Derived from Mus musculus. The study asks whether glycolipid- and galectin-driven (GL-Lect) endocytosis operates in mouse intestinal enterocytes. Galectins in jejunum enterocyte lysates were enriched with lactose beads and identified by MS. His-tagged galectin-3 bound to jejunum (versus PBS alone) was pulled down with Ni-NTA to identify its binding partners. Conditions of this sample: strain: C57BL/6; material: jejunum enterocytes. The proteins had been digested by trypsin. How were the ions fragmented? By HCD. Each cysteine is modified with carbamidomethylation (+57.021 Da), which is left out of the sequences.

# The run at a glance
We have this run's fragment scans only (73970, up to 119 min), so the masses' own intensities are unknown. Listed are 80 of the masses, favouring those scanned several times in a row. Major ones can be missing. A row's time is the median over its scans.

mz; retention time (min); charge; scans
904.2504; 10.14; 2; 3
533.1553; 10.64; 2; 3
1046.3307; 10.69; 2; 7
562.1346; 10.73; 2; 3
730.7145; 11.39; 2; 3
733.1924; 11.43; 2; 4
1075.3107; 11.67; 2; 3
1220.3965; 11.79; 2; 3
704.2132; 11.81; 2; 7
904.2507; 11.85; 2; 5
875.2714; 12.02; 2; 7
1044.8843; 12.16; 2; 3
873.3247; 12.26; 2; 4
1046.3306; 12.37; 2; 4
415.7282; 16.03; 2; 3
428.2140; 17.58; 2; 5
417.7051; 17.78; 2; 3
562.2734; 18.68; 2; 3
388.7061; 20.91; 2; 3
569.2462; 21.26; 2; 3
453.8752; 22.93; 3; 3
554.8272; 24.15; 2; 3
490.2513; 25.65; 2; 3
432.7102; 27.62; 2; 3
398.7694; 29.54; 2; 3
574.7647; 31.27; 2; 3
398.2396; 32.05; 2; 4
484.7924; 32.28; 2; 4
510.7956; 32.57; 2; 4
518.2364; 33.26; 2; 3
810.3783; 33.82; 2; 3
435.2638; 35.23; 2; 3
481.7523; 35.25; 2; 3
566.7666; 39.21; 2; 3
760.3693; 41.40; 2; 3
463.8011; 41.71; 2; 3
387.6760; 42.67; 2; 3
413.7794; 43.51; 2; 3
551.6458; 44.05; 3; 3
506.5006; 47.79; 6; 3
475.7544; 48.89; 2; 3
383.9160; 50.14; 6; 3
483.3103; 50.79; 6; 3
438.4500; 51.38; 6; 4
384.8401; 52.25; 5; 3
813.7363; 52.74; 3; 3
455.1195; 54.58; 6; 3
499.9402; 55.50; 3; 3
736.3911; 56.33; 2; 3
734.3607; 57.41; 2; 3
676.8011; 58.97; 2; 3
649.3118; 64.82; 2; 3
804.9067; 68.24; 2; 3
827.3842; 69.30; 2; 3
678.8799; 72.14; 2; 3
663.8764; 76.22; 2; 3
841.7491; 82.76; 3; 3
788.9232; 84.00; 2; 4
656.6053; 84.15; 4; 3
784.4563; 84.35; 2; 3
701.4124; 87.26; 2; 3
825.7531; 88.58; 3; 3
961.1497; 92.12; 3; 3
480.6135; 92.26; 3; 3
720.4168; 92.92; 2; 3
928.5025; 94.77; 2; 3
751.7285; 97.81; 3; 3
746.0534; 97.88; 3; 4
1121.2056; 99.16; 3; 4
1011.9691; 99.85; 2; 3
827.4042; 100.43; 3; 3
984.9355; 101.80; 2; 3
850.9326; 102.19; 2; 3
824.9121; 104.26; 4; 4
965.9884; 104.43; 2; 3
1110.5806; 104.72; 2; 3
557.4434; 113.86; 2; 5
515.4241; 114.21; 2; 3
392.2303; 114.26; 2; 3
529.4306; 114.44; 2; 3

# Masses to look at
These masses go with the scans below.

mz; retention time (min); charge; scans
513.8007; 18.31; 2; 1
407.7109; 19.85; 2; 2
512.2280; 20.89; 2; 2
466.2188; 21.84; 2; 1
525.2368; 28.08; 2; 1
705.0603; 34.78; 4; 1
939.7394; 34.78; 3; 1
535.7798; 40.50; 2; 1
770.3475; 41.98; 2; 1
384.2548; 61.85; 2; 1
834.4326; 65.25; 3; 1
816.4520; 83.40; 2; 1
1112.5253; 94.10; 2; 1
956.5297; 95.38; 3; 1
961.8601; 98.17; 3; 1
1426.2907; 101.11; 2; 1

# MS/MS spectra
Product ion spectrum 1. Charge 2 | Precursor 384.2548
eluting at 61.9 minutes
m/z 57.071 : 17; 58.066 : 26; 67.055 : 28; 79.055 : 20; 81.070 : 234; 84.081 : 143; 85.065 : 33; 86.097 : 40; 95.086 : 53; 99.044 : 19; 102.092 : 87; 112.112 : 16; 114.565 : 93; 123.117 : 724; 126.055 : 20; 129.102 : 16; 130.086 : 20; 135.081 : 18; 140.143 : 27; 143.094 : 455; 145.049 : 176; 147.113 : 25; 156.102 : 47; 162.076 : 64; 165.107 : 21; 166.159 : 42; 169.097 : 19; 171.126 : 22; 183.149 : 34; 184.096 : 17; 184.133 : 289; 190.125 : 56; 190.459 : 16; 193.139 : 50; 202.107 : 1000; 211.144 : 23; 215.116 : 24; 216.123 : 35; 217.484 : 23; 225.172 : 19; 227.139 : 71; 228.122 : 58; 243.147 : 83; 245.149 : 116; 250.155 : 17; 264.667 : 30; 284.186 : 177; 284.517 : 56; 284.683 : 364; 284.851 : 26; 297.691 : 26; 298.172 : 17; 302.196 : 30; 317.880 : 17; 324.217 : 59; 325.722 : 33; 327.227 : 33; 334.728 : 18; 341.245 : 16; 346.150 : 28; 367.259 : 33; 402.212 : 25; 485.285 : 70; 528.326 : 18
Top hit: unidentified

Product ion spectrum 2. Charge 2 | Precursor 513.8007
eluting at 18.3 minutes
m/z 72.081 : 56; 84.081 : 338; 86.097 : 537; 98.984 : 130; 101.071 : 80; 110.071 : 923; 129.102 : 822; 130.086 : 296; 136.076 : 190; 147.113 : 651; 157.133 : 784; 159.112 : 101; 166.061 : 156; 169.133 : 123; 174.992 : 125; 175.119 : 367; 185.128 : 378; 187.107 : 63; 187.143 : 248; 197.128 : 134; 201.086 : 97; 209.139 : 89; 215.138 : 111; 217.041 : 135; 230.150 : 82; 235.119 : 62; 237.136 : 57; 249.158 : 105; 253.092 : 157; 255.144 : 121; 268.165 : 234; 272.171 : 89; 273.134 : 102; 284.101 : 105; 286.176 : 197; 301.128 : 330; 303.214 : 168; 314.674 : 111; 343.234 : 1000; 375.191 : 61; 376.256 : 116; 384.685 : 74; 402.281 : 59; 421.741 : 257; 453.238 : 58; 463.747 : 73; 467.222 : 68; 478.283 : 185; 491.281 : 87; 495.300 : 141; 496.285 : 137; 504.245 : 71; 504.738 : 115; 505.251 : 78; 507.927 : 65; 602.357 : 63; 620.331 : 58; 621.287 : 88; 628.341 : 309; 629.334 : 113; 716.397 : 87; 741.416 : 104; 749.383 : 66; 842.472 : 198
Top hit: ALTIHDTKK, 99%
Peak labels: 84.081 immonium K-NH3, 86.097 immonium L/I, 110.071 immonium H, 129.102 y1-H2O, 130.086 y1-NH3, 147.113 y1, 157.133 a2, 185.128 b2, 187.143 int(LT-CO), 197.128 int(LT-H2O), 215.138 int(LT), 230.150 int(TK), 237.136 y4-H2O²⁺, 253.092 int(HD), 268.165 b3-H2O, 286.176 b3, 314.674 y5²⁺, 376.256 y3, 421.741 y7²⁺, 467.222 int(TIHD), 478.283 y8²⁺, 491.281 y4, 628.341 y5, 842.472 y7

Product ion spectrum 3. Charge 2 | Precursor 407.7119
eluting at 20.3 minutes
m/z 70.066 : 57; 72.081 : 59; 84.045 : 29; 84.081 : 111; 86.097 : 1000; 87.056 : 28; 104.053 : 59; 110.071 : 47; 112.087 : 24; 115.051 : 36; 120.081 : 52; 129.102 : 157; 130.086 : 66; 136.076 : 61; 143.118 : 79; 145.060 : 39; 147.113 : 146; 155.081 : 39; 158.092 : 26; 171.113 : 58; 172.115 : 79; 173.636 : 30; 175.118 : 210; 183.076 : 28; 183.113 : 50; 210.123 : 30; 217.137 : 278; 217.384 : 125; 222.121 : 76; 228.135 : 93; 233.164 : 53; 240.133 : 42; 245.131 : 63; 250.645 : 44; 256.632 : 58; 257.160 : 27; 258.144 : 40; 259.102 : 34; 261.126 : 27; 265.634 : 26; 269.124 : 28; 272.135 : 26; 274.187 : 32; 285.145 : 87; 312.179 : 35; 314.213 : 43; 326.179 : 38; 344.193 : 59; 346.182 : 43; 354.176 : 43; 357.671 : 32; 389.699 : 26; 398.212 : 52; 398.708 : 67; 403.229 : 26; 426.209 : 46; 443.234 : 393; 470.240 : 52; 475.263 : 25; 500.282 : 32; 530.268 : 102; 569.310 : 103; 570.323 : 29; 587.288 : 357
Top hit: GGLGSPGNR, 99%
Peak labels: 70.066 immonium P, 86.097 immonium L/I, 87.056 a2, 112.087 immonium R-NH3, 115.051 b2, 143.118 int(GL-CO), 145.060 int(GS), 155.081 int(PG), 158.092 y1-NH3, 171.113 int(GL), 175.118 y1, 210.123 b3-H2O, 222.121 y4²⁺, 228.135 b3, 240.133 int(LGS-H2O), 256.632 y5-H2O²⁺, 258.144 int(LGS), 265.634 y5²⁺, 269.124 int(PGN), 272.135 y2-NH3, 285.145 y6-H2O²⁺, 346.182 y3, 354.176 b5-H2O, 398.708 parent-H2O²⁺, 426.209 y4-NH3, 443.234 y4, 530.268 y5, 587.288 y6

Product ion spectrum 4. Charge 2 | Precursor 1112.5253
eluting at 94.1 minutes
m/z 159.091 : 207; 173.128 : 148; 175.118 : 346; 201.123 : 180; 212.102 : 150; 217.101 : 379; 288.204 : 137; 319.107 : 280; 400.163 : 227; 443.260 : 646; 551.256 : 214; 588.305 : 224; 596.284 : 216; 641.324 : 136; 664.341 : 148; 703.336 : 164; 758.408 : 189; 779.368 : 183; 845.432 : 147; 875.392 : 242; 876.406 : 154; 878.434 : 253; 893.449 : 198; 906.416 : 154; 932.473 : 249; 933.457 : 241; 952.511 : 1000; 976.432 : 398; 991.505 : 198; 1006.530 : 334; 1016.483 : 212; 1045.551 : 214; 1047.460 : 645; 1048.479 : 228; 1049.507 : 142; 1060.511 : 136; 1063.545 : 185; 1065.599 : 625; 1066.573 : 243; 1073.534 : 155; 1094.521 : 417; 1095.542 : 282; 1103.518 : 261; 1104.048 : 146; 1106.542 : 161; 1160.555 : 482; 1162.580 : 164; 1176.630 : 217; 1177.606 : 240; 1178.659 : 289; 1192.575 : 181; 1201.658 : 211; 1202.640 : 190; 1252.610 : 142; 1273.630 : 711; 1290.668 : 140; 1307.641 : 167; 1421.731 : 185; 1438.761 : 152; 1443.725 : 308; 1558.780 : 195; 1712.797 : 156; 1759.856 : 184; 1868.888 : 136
Top hit: CSAFSLDGILLATGDDNGEIR, 90%
Peak labels: 175.118 y1, 288.204 y2, 319.107 b3, 588.305 y5, 703.336 y6, 875.392 y8, 976.432 y9, 1047.460 y10, 1103.518 parent-H2O²⁺, 1160.555 y11, 1177.606 b11, 1273.630 y12, 1443.725 y14, 1558.780 y15

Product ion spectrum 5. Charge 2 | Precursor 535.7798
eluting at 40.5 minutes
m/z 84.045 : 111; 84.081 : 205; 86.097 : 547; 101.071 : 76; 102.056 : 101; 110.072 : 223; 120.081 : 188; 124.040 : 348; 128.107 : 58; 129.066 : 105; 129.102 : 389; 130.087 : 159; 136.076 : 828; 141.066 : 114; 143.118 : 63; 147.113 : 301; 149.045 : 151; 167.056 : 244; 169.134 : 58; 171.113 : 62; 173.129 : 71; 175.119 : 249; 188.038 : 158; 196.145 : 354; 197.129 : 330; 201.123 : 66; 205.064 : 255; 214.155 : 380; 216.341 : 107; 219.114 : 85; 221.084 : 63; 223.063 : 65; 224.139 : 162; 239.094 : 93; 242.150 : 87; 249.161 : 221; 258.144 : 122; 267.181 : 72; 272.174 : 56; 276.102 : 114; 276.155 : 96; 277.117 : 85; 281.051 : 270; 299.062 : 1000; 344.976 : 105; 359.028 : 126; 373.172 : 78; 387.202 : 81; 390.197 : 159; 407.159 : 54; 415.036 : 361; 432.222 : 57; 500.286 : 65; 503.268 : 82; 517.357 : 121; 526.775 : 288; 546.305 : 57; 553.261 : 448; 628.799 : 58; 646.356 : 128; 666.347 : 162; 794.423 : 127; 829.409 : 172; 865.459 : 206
Top hit: QIYIYNEK, 99%
Peak labels: 84.045 immonium E-H2O, 84.081 immonium K-NH3, 86.097 immonium L/I, 101.071 a1, 102.056 immonium E, 129.102 y1-H2O, 130.087 y1-NH3, 136.076 immonium Y, 147.113 y1, 214.155 a2, 224.139 b2-H2O, 242.150 b2, 258.144 y2-H2O, 276.155 y2, 373.172 y3-NH3, 387.202 b3-H2O, 390.197 y3, 407.159 int(YNE), 500.286 b4-H2O, 526.775 parent-H2O²⁺, 553.261 y4, 666.347 y5, 829.409 y6

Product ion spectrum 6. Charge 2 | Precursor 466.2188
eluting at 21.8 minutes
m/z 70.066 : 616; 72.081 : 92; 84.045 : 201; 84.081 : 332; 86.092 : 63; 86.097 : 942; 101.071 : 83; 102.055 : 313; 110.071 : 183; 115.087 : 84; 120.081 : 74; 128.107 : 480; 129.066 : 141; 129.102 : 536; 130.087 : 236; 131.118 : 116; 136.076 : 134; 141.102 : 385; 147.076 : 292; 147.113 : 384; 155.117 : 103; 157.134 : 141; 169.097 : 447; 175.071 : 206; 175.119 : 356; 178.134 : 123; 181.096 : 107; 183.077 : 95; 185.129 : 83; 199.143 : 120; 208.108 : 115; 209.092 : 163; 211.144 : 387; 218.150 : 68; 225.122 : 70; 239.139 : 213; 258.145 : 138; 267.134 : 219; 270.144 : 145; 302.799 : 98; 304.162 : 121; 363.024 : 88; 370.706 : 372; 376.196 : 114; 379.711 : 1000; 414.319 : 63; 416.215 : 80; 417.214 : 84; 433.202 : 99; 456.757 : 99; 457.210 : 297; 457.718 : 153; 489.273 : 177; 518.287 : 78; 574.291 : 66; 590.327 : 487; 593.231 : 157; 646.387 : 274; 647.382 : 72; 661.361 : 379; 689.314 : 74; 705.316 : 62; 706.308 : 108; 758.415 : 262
Top hit: QPLCEER, 99%
Peak labels: 70.066 immonium P, 84.045 immonium E-H2O, 86.097 immonium L/I, 101.071 a1, 102.055 immonium E, 175.119 y1, 208.108 b2-H2O, 209.092 b2-NH3, 304.162 y2, 433.202 y3, 457.210 parent-H2O²⁺, 593.231 y4, 706.308 y5

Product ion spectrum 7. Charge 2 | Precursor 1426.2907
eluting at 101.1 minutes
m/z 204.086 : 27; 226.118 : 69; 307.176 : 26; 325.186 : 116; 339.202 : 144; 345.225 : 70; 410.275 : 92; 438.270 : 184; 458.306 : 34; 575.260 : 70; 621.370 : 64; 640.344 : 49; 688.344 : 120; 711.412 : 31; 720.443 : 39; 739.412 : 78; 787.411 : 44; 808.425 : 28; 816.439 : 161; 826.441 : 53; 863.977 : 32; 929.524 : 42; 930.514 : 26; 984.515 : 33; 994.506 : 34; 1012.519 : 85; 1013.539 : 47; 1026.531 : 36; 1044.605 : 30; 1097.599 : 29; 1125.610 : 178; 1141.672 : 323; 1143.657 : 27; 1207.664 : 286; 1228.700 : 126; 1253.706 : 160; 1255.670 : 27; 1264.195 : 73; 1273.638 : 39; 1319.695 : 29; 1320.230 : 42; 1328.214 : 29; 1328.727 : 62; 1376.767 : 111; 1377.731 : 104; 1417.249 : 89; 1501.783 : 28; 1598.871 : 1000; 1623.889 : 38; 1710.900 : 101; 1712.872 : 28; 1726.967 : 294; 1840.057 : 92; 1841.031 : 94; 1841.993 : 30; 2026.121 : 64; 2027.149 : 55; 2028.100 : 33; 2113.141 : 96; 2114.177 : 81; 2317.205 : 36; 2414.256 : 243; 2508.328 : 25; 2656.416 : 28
Top hit: VPQLPGFSWIKPCLSPPNIVYIGLR, 99%
Peak labels: 226.118 int(PQ), 307.176 b3-H2O, 325.186 b3, 339.202 int(PQL), 345.225 y3, 410.275 a4, 438.270 b4, 458.306 y4, 575.260 int(PGFSW), 621.370 y5, 640.344 int(PQLPGF), 688.344 int(PGFSWI), 720.443 y6, 739.412 b7, 808.425 b8-H2O, 826.441 b8, 863.977 y15²⁺, 994.506 b9-H2O, 1012.519 b9, 1044.605 y9, 1125.610 b10, 1141.672 y10, 1207.664 y21²⁺, 1228.700 y11, 1253.706 b11, 1255.670 y22-NH3²⁺, 1264.195 y22²⁺, 1319.695 y23-NH3²⁺, 1328.214 y23²⁺, 1376.767 y24²⁺, 1598.871 y14, 1623.889 b14, 1710.900 b15, 1726.967 y15, 1840.057 y16, 2026.121 y17, 2113.141 y18

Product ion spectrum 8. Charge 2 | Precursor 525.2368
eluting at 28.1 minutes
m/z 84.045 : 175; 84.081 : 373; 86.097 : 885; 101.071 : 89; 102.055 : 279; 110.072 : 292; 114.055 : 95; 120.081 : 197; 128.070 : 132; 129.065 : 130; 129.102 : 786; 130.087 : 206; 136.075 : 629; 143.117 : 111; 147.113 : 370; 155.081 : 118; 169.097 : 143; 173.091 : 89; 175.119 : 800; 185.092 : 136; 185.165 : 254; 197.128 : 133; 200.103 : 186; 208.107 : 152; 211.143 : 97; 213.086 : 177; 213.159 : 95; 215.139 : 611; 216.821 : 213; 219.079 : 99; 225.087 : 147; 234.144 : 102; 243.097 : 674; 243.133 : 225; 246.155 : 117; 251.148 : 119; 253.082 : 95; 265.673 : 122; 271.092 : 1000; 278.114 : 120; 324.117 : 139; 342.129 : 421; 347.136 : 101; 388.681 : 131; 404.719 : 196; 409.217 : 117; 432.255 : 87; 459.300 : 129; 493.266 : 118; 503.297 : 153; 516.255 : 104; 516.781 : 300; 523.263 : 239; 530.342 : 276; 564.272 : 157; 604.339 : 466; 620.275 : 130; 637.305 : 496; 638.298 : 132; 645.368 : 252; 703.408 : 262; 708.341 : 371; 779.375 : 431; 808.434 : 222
Top hit: (+26)-EDAANNYAR, 85%
Peak labels: 84.045 immonium E-H2O, 102.055 immonium E, 128.070 a1, 136.075 immonium Y, 175.119 y1, 243.097 a2, 246.155 y2, 253.082 b2-H2O, 271.092 b2, 324.117 b3-H2O, 342.129 b3, 409.217 y3, 523.263 y4, 620.275 y5-NH3, 637.305 y5, 708.341 y6, 779.375 y7

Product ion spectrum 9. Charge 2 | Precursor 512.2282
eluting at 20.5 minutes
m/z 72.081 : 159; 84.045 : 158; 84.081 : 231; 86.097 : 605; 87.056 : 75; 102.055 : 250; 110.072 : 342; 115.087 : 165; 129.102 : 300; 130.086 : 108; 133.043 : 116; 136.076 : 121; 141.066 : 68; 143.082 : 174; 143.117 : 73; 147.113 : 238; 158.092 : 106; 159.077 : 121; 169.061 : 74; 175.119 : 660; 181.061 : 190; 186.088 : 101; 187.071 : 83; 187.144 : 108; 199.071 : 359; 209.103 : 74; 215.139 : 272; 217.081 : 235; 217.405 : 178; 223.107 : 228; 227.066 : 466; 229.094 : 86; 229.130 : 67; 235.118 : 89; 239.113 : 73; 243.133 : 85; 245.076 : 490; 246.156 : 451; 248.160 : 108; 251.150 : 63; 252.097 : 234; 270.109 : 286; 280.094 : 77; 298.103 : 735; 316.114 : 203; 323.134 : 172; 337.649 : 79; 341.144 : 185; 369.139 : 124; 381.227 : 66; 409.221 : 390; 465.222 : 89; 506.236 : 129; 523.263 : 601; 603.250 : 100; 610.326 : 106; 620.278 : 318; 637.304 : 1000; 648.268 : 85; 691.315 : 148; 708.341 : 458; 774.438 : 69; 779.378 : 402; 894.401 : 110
Compared with scan 8, the neutral mass is about 26.02 Da lighter. The peaks in common include that scan's y1, y2, y3, y4, y5, y6 and y7. Shifted by that mass: scan 8's b2 to 245.076, b3 to 316.114.
Top hit: EDAANNYAR, 99%
Peak labels: 84.045 immonium E-H2O, 87.056 immonium N, 102.055 a1, 115.087 int(AA-CO), 136.076 immonium Y, 143.082 int(AA), 158.092 y1-NH3, 159.077 int(DA-CO), 175.119 y1, 186.088 int(AN), 187.071 int(DA), 217.081 a2, 227.066 b2-H2O, 229.094 int(NN), 229.130 y2-NH3, 245.076 b2, 246.156 y2, 298.103 b3-H2O, 316.114 b3, 369.139 b4-H2O, 409.221 y3, 506.236 y4-NH3, 523.263 y4, 620.278 y5-NH3, 637.304 y5, 691.315 y6-NH3, 708.341 y6, 779.378 y7, 894.401 y8

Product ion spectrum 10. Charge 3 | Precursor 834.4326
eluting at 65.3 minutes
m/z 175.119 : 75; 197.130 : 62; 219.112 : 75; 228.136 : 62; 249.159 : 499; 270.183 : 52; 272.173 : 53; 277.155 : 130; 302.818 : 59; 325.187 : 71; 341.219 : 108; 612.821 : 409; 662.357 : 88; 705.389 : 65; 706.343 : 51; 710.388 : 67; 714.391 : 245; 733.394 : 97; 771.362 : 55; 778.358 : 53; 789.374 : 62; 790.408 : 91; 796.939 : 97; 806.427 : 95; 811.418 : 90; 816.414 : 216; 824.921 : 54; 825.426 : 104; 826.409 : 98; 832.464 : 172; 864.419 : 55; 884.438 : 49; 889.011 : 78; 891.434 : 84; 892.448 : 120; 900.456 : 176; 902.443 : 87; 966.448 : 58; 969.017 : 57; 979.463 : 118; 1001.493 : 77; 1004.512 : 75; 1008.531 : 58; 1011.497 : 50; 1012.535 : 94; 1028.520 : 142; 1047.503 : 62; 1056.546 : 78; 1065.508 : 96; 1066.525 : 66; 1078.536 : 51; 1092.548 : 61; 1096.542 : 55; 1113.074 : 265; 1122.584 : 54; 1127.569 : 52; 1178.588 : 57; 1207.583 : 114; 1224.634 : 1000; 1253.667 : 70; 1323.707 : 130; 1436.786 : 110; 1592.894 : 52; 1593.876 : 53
Top hit: YLGGSSCIAGVLVPVQGEPGRQEK, 99%
Peak labels: 197.130 int(VP), 228.136 int(VQ), 249.159 a2, 270.183 int(GVL), 277.155 b2, 325.187 int(PVQ), 341.219 int(IAGV), 612.821 y11²⁺, 662.357 y12²⁺, 710.388 y13-NH3²⁺, 714.391 y6, 796.939 y15²⁺, 825.426 y7-H2O, 826.409 y7-NH3, 832.464 y16²⁺, 889.011 y17²⁺, 900.456 y8, 966.448 b10, 969.017 y18²⁺, 1011.497 y9-NH3, 1012.535 y19²⁺, 1028.520 y9, 1047.503 b11-H2O, 1065.508 b11, 1113.074 y22²⁺, 1127.569 y10, 1178.588 b12, 1224.634 y11, 1323.707 y12, 1436.786 y13, 1592.894 y15

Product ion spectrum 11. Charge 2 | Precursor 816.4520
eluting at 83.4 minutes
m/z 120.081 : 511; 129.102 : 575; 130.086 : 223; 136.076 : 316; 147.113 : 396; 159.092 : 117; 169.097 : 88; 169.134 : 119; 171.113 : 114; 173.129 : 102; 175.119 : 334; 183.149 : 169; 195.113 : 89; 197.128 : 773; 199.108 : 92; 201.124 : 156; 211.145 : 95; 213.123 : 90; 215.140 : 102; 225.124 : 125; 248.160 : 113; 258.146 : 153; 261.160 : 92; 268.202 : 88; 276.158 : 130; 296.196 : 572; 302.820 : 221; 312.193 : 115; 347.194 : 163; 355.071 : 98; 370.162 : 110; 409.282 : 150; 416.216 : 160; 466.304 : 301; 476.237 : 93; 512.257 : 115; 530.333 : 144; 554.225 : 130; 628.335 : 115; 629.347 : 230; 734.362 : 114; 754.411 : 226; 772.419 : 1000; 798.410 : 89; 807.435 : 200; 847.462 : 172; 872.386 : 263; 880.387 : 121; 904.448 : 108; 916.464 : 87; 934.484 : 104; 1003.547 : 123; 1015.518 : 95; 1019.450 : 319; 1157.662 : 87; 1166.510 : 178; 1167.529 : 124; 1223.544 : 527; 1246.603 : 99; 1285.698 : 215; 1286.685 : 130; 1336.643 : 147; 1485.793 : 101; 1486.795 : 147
Top hit: RIPFDLLSTLEAEK, 90%
Peak labels: 120.081 immonium F, 129.102 y1-H2O, 130.086 y1-NH3, 147.113 y1, 258.146 y2-H2O, 276.158 y2, 347.194 y3, 476.237 y4, 629.347 b5, 807.435 parent-H2O²⁺, 1285.698 b11, 1485.793 b13, 1486.795 b13 iso1

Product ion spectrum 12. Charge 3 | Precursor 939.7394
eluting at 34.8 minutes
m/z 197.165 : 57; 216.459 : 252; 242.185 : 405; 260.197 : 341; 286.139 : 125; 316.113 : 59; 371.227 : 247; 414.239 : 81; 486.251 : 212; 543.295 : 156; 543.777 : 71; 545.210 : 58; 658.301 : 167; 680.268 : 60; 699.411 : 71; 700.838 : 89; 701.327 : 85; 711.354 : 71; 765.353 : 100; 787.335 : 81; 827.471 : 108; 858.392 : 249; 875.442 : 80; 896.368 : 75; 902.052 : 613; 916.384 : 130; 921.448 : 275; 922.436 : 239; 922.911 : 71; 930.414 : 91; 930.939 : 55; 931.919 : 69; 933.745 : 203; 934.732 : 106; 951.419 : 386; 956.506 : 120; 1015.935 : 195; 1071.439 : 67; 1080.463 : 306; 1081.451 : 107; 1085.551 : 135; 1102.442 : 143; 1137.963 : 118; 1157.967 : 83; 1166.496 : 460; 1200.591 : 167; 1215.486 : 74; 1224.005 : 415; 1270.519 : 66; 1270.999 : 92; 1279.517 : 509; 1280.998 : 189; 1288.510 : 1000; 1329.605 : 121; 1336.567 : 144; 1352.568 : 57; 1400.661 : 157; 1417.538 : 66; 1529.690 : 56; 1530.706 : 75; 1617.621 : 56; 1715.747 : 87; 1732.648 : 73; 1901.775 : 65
Top hit: IKEDGDEEGEGEEAEDEEQRGPELK, 90%
Peak labels: 242.185 b2, 260.197 y2, 316.113 int(EEG), 371.227 b3, 414.239 y7²⁺, 486.251 b4, 658.301 b6, 699.411 y6, 700.838 y12²⁺, 765.353 y13²⁺, 787.335 b7, 827.471 y7, 858.392 y15²⁺, 916.384 b8, 922.911 y16²⁺, 933.745 parent-H2O³⁺, 951.419 y17²⁺, 956.506 y8, 1015.935 y18²⁺, 1071.439 y19-H2O²⁺, 1080.463 y19²⁺, 1085.551 y9, 1102.442 b10, 1137.963 b20²⁺, 1157.967 b21-NH3²⁺, 1166.496 y21²⁺, 1200.591 y10, 1215.486 y22-NH3²⁺, 1224.005 y22²⁺, 1270.519 b12-H2O, 1270.999 b23-NH3²⁺, 1279.517 b23²⁺, 1288.510 b12, 1329.605 y11, 1352.568 y24²⁺, 1400.661 y12, 1417.538 b13, 1529.690 y13, 1530.706 y13 iso1, 1617.621 b15, 1715.747 y15, 1732.648 b16

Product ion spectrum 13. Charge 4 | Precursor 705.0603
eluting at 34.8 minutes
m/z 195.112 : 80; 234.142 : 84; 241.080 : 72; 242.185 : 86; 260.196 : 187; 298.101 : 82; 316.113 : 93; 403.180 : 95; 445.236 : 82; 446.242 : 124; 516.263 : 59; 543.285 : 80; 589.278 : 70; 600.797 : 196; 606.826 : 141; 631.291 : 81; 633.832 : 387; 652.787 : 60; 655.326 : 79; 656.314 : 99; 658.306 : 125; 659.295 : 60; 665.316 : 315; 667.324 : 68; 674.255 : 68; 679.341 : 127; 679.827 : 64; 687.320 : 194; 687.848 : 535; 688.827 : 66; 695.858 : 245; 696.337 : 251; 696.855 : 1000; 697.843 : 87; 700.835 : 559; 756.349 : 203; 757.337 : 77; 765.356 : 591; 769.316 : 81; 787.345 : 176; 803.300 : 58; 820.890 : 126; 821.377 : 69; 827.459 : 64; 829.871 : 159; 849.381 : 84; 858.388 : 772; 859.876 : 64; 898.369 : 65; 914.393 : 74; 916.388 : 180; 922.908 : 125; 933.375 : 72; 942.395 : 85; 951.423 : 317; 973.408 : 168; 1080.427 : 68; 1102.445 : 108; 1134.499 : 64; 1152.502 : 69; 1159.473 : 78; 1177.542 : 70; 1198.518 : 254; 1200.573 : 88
Same neutral mass as scan 12, in a different charge state and at about the same time. Shared peaks include that scan's b10, y2, y10, y12²⁺, y13²⁺, y15²⁺, y16²⁺ and y17²⁺.
Top hit: IKEDGDEEGEGEEAEDEEQRGPELK, 99%
Peak labels: 242.185 b2, 260.196 y2, 298.101 int(EEG-H2O), 316.113 int(EEG), 600.797 y10²⁺, 656.314 y11-H2O²⁺, 658.306 b6, 665.316 y11²⁺, 700.835 y12²⁺, 756.349 y13-H2O²⁺, 765.356 y13²⁺, 787.345 b7, 829.871 y14²⁺, 849.381 y15-H2O²⁺, 858.388 y15²⁺, 898.369 b8-H2O, 914.393 y16-NH3²⁺, 916.388 b8, 922.908 y16²⁺, 951.423 y17²⁺, 973.408 b9, 1102.445 b10, 1159.473 b11, 1200.573 y10

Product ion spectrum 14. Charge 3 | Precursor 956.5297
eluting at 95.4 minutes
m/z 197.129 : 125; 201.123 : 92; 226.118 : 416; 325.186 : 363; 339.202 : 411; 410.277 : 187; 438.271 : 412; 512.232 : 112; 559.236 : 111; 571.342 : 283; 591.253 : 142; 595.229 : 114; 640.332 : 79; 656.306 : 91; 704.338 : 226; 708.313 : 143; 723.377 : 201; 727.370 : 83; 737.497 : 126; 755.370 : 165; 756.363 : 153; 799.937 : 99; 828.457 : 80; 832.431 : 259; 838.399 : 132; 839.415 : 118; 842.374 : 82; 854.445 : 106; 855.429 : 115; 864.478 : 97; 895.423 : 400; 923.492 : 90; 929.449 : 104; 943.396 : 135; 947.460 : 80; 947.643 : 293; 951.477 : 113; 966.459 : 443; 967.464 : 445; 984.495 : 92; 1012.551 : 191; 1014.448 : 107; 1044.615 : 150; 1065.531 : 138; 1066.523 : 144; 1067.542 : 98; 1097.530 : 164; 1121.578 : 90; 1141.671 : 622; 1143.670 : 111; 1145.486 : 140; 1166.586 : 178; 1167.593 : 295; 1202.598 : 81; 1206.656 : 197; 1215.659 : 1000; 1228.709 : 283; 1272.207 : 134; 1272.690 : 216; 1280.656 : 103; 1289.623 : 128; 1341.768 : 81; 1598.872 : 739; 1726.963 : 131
Top hit: VPQLP(ox)GFSWIKPCLSPPNIVYIGLR, 25%; alternatively VPQLPGFSW(ox)IKPCLSPPNIVYIGLR, 10%
Peak labels, taking the likeliest candidate: 197.129 b2, 325.186 b3, 339.202 int(PQL), 410.277 a4, 438.271 b4, 571.342 y10²⁺, 591.253 int(P(ox)GFSW), 704.338 int(P(ox)GFSWI), 755.370 b13-NH3²⁺, 799.937 y14²⁺, 855.429 b15-NH3²⁺, 1044.615 y9, 1141.671 y10, 1206.656 y21-H2O²⁺, 1215.659 y21²⁺, 1228.709 y11, 1272.207 y22²⁺, 1341.768 y12, 1598.872 y14, 1726.963 y15

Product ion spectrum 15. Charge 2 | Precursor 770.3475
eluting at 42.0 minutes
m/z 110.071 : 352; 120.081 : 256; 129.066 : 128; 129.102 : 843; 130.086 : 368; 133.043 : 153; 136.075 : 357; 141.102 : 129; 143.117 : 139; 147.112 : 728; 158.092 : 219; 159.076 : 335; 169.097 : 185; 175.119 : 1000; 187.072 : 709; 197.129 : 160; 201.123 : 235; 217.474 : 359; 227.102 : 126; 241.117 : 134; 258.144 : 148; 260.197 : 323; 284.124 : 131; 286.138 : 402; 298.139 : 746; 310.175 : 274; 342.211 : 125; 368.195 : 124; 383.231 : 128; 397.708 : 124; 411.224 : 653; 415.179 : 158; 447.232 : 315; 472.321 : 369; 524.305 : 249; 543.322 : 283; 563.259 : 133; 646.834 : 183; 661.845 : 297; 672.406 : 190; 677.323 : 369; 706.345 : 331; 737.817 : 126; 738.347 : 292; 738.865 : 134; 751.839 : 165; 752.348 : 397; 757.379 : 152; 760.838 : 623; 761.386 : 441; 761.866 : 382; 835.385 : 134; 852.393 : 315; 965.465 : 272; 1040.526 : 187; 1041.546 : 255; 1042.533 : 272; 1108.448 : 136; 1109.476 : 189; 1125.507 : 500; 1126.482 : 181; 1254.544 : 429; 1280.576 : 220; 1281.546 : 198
Top hit: DAVECLNYQHYK, 99%
Peak labels: 110.071 immonium H, 129.102 y1-H2O, 130.086 y1-NH3, 133.043 immonium C(cam), 136.075 immonium Y, 147.112 y1, 159.076 a2, 187.072 b2, 258.144 a3, 286.138 b3, 310.175 y2, 415.179 b4, 447.232 y3, 563.259 y8²⁺, 677.323 y10²⁺, 738.347 y5, 852.393 y6, 965.465 y7, 1125.507 y8, 1254.544 y9

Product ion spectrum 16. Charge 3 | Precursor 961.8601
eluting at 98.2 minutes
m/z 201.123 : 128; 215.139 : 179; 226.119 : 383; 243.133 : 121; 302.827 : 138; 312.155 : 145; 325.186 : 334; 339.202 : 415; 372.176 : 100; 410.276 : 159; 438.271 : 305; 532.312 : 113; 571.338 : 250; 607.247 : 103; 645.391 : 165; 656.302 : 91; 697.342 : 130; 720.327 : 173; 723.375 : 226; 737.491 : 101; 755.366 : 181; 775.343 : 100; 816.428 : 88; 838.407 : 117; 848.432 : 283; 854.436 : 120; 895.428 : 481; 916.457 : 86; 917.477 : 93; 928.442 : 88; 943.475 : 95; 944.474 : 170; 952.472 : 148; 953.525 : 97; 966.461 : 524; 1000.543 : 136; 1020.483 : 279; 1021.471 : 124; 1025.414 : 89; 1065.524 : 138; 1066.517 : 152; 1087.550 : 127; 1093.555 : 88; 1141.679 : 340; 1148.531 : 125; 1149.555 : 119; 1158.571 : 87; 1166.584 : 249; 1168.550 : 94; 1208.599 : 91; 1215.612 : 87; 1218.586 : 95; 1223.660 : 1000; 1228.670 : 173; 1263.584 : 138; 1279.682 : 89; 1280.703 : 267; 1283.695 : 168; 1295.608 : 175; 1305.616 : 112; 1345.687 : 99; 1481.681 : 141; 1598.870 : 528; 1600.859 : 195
Top hit: VPQLPGFSW(diox)IKPCLSPPNIVYIGLR, 30%
Peak labels: 325.186 b3, 339.202 int(PQL), 410.276 a4, 438.271 b4, 571.338 y10²⁺, 607.247 int(PGFSW(diox)), 1141.679 y10, 1223.660 y21²⁺, 1598.870 y14

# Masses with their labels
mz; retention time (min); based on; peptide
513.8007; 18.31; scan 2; ALTIHDTKK
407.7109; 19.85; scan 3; GGLGSPGNR
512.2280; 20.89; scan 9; EDAANNYAR
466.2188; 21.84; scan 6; QPLCEER
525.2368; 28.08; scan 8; (+26)-EDAANNYAR
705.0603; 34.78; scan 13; IKEDGDEEGEGEEAEDEEQRGPELK
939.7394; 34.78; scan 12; IKEDGDEEGEGEEAEDEEQRGPELK
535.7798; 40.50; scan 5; QIYIYNEK
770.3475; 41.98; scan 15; DAVECLNYQHYK
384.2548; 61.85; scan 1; unassigned
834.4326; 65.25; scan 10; YLGGSSCIAGVLVPVQGEPGRQEK
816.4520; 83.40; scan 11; RIPFDLLSTLEAEK
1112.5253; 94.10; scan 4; CSAFSLDGILLATGDDNGEIR
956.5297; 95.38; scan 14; VPQLP(ox)GFSWIKPCLSPPNIVYIGLR (only a guess)
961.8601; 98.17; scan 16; VPQLPGFSW(diox)IKPCLSPPNIVYIGLR (only a guess)
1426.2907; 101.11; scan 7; VPQLPGFSWIKPCLSPPNIVYIGLR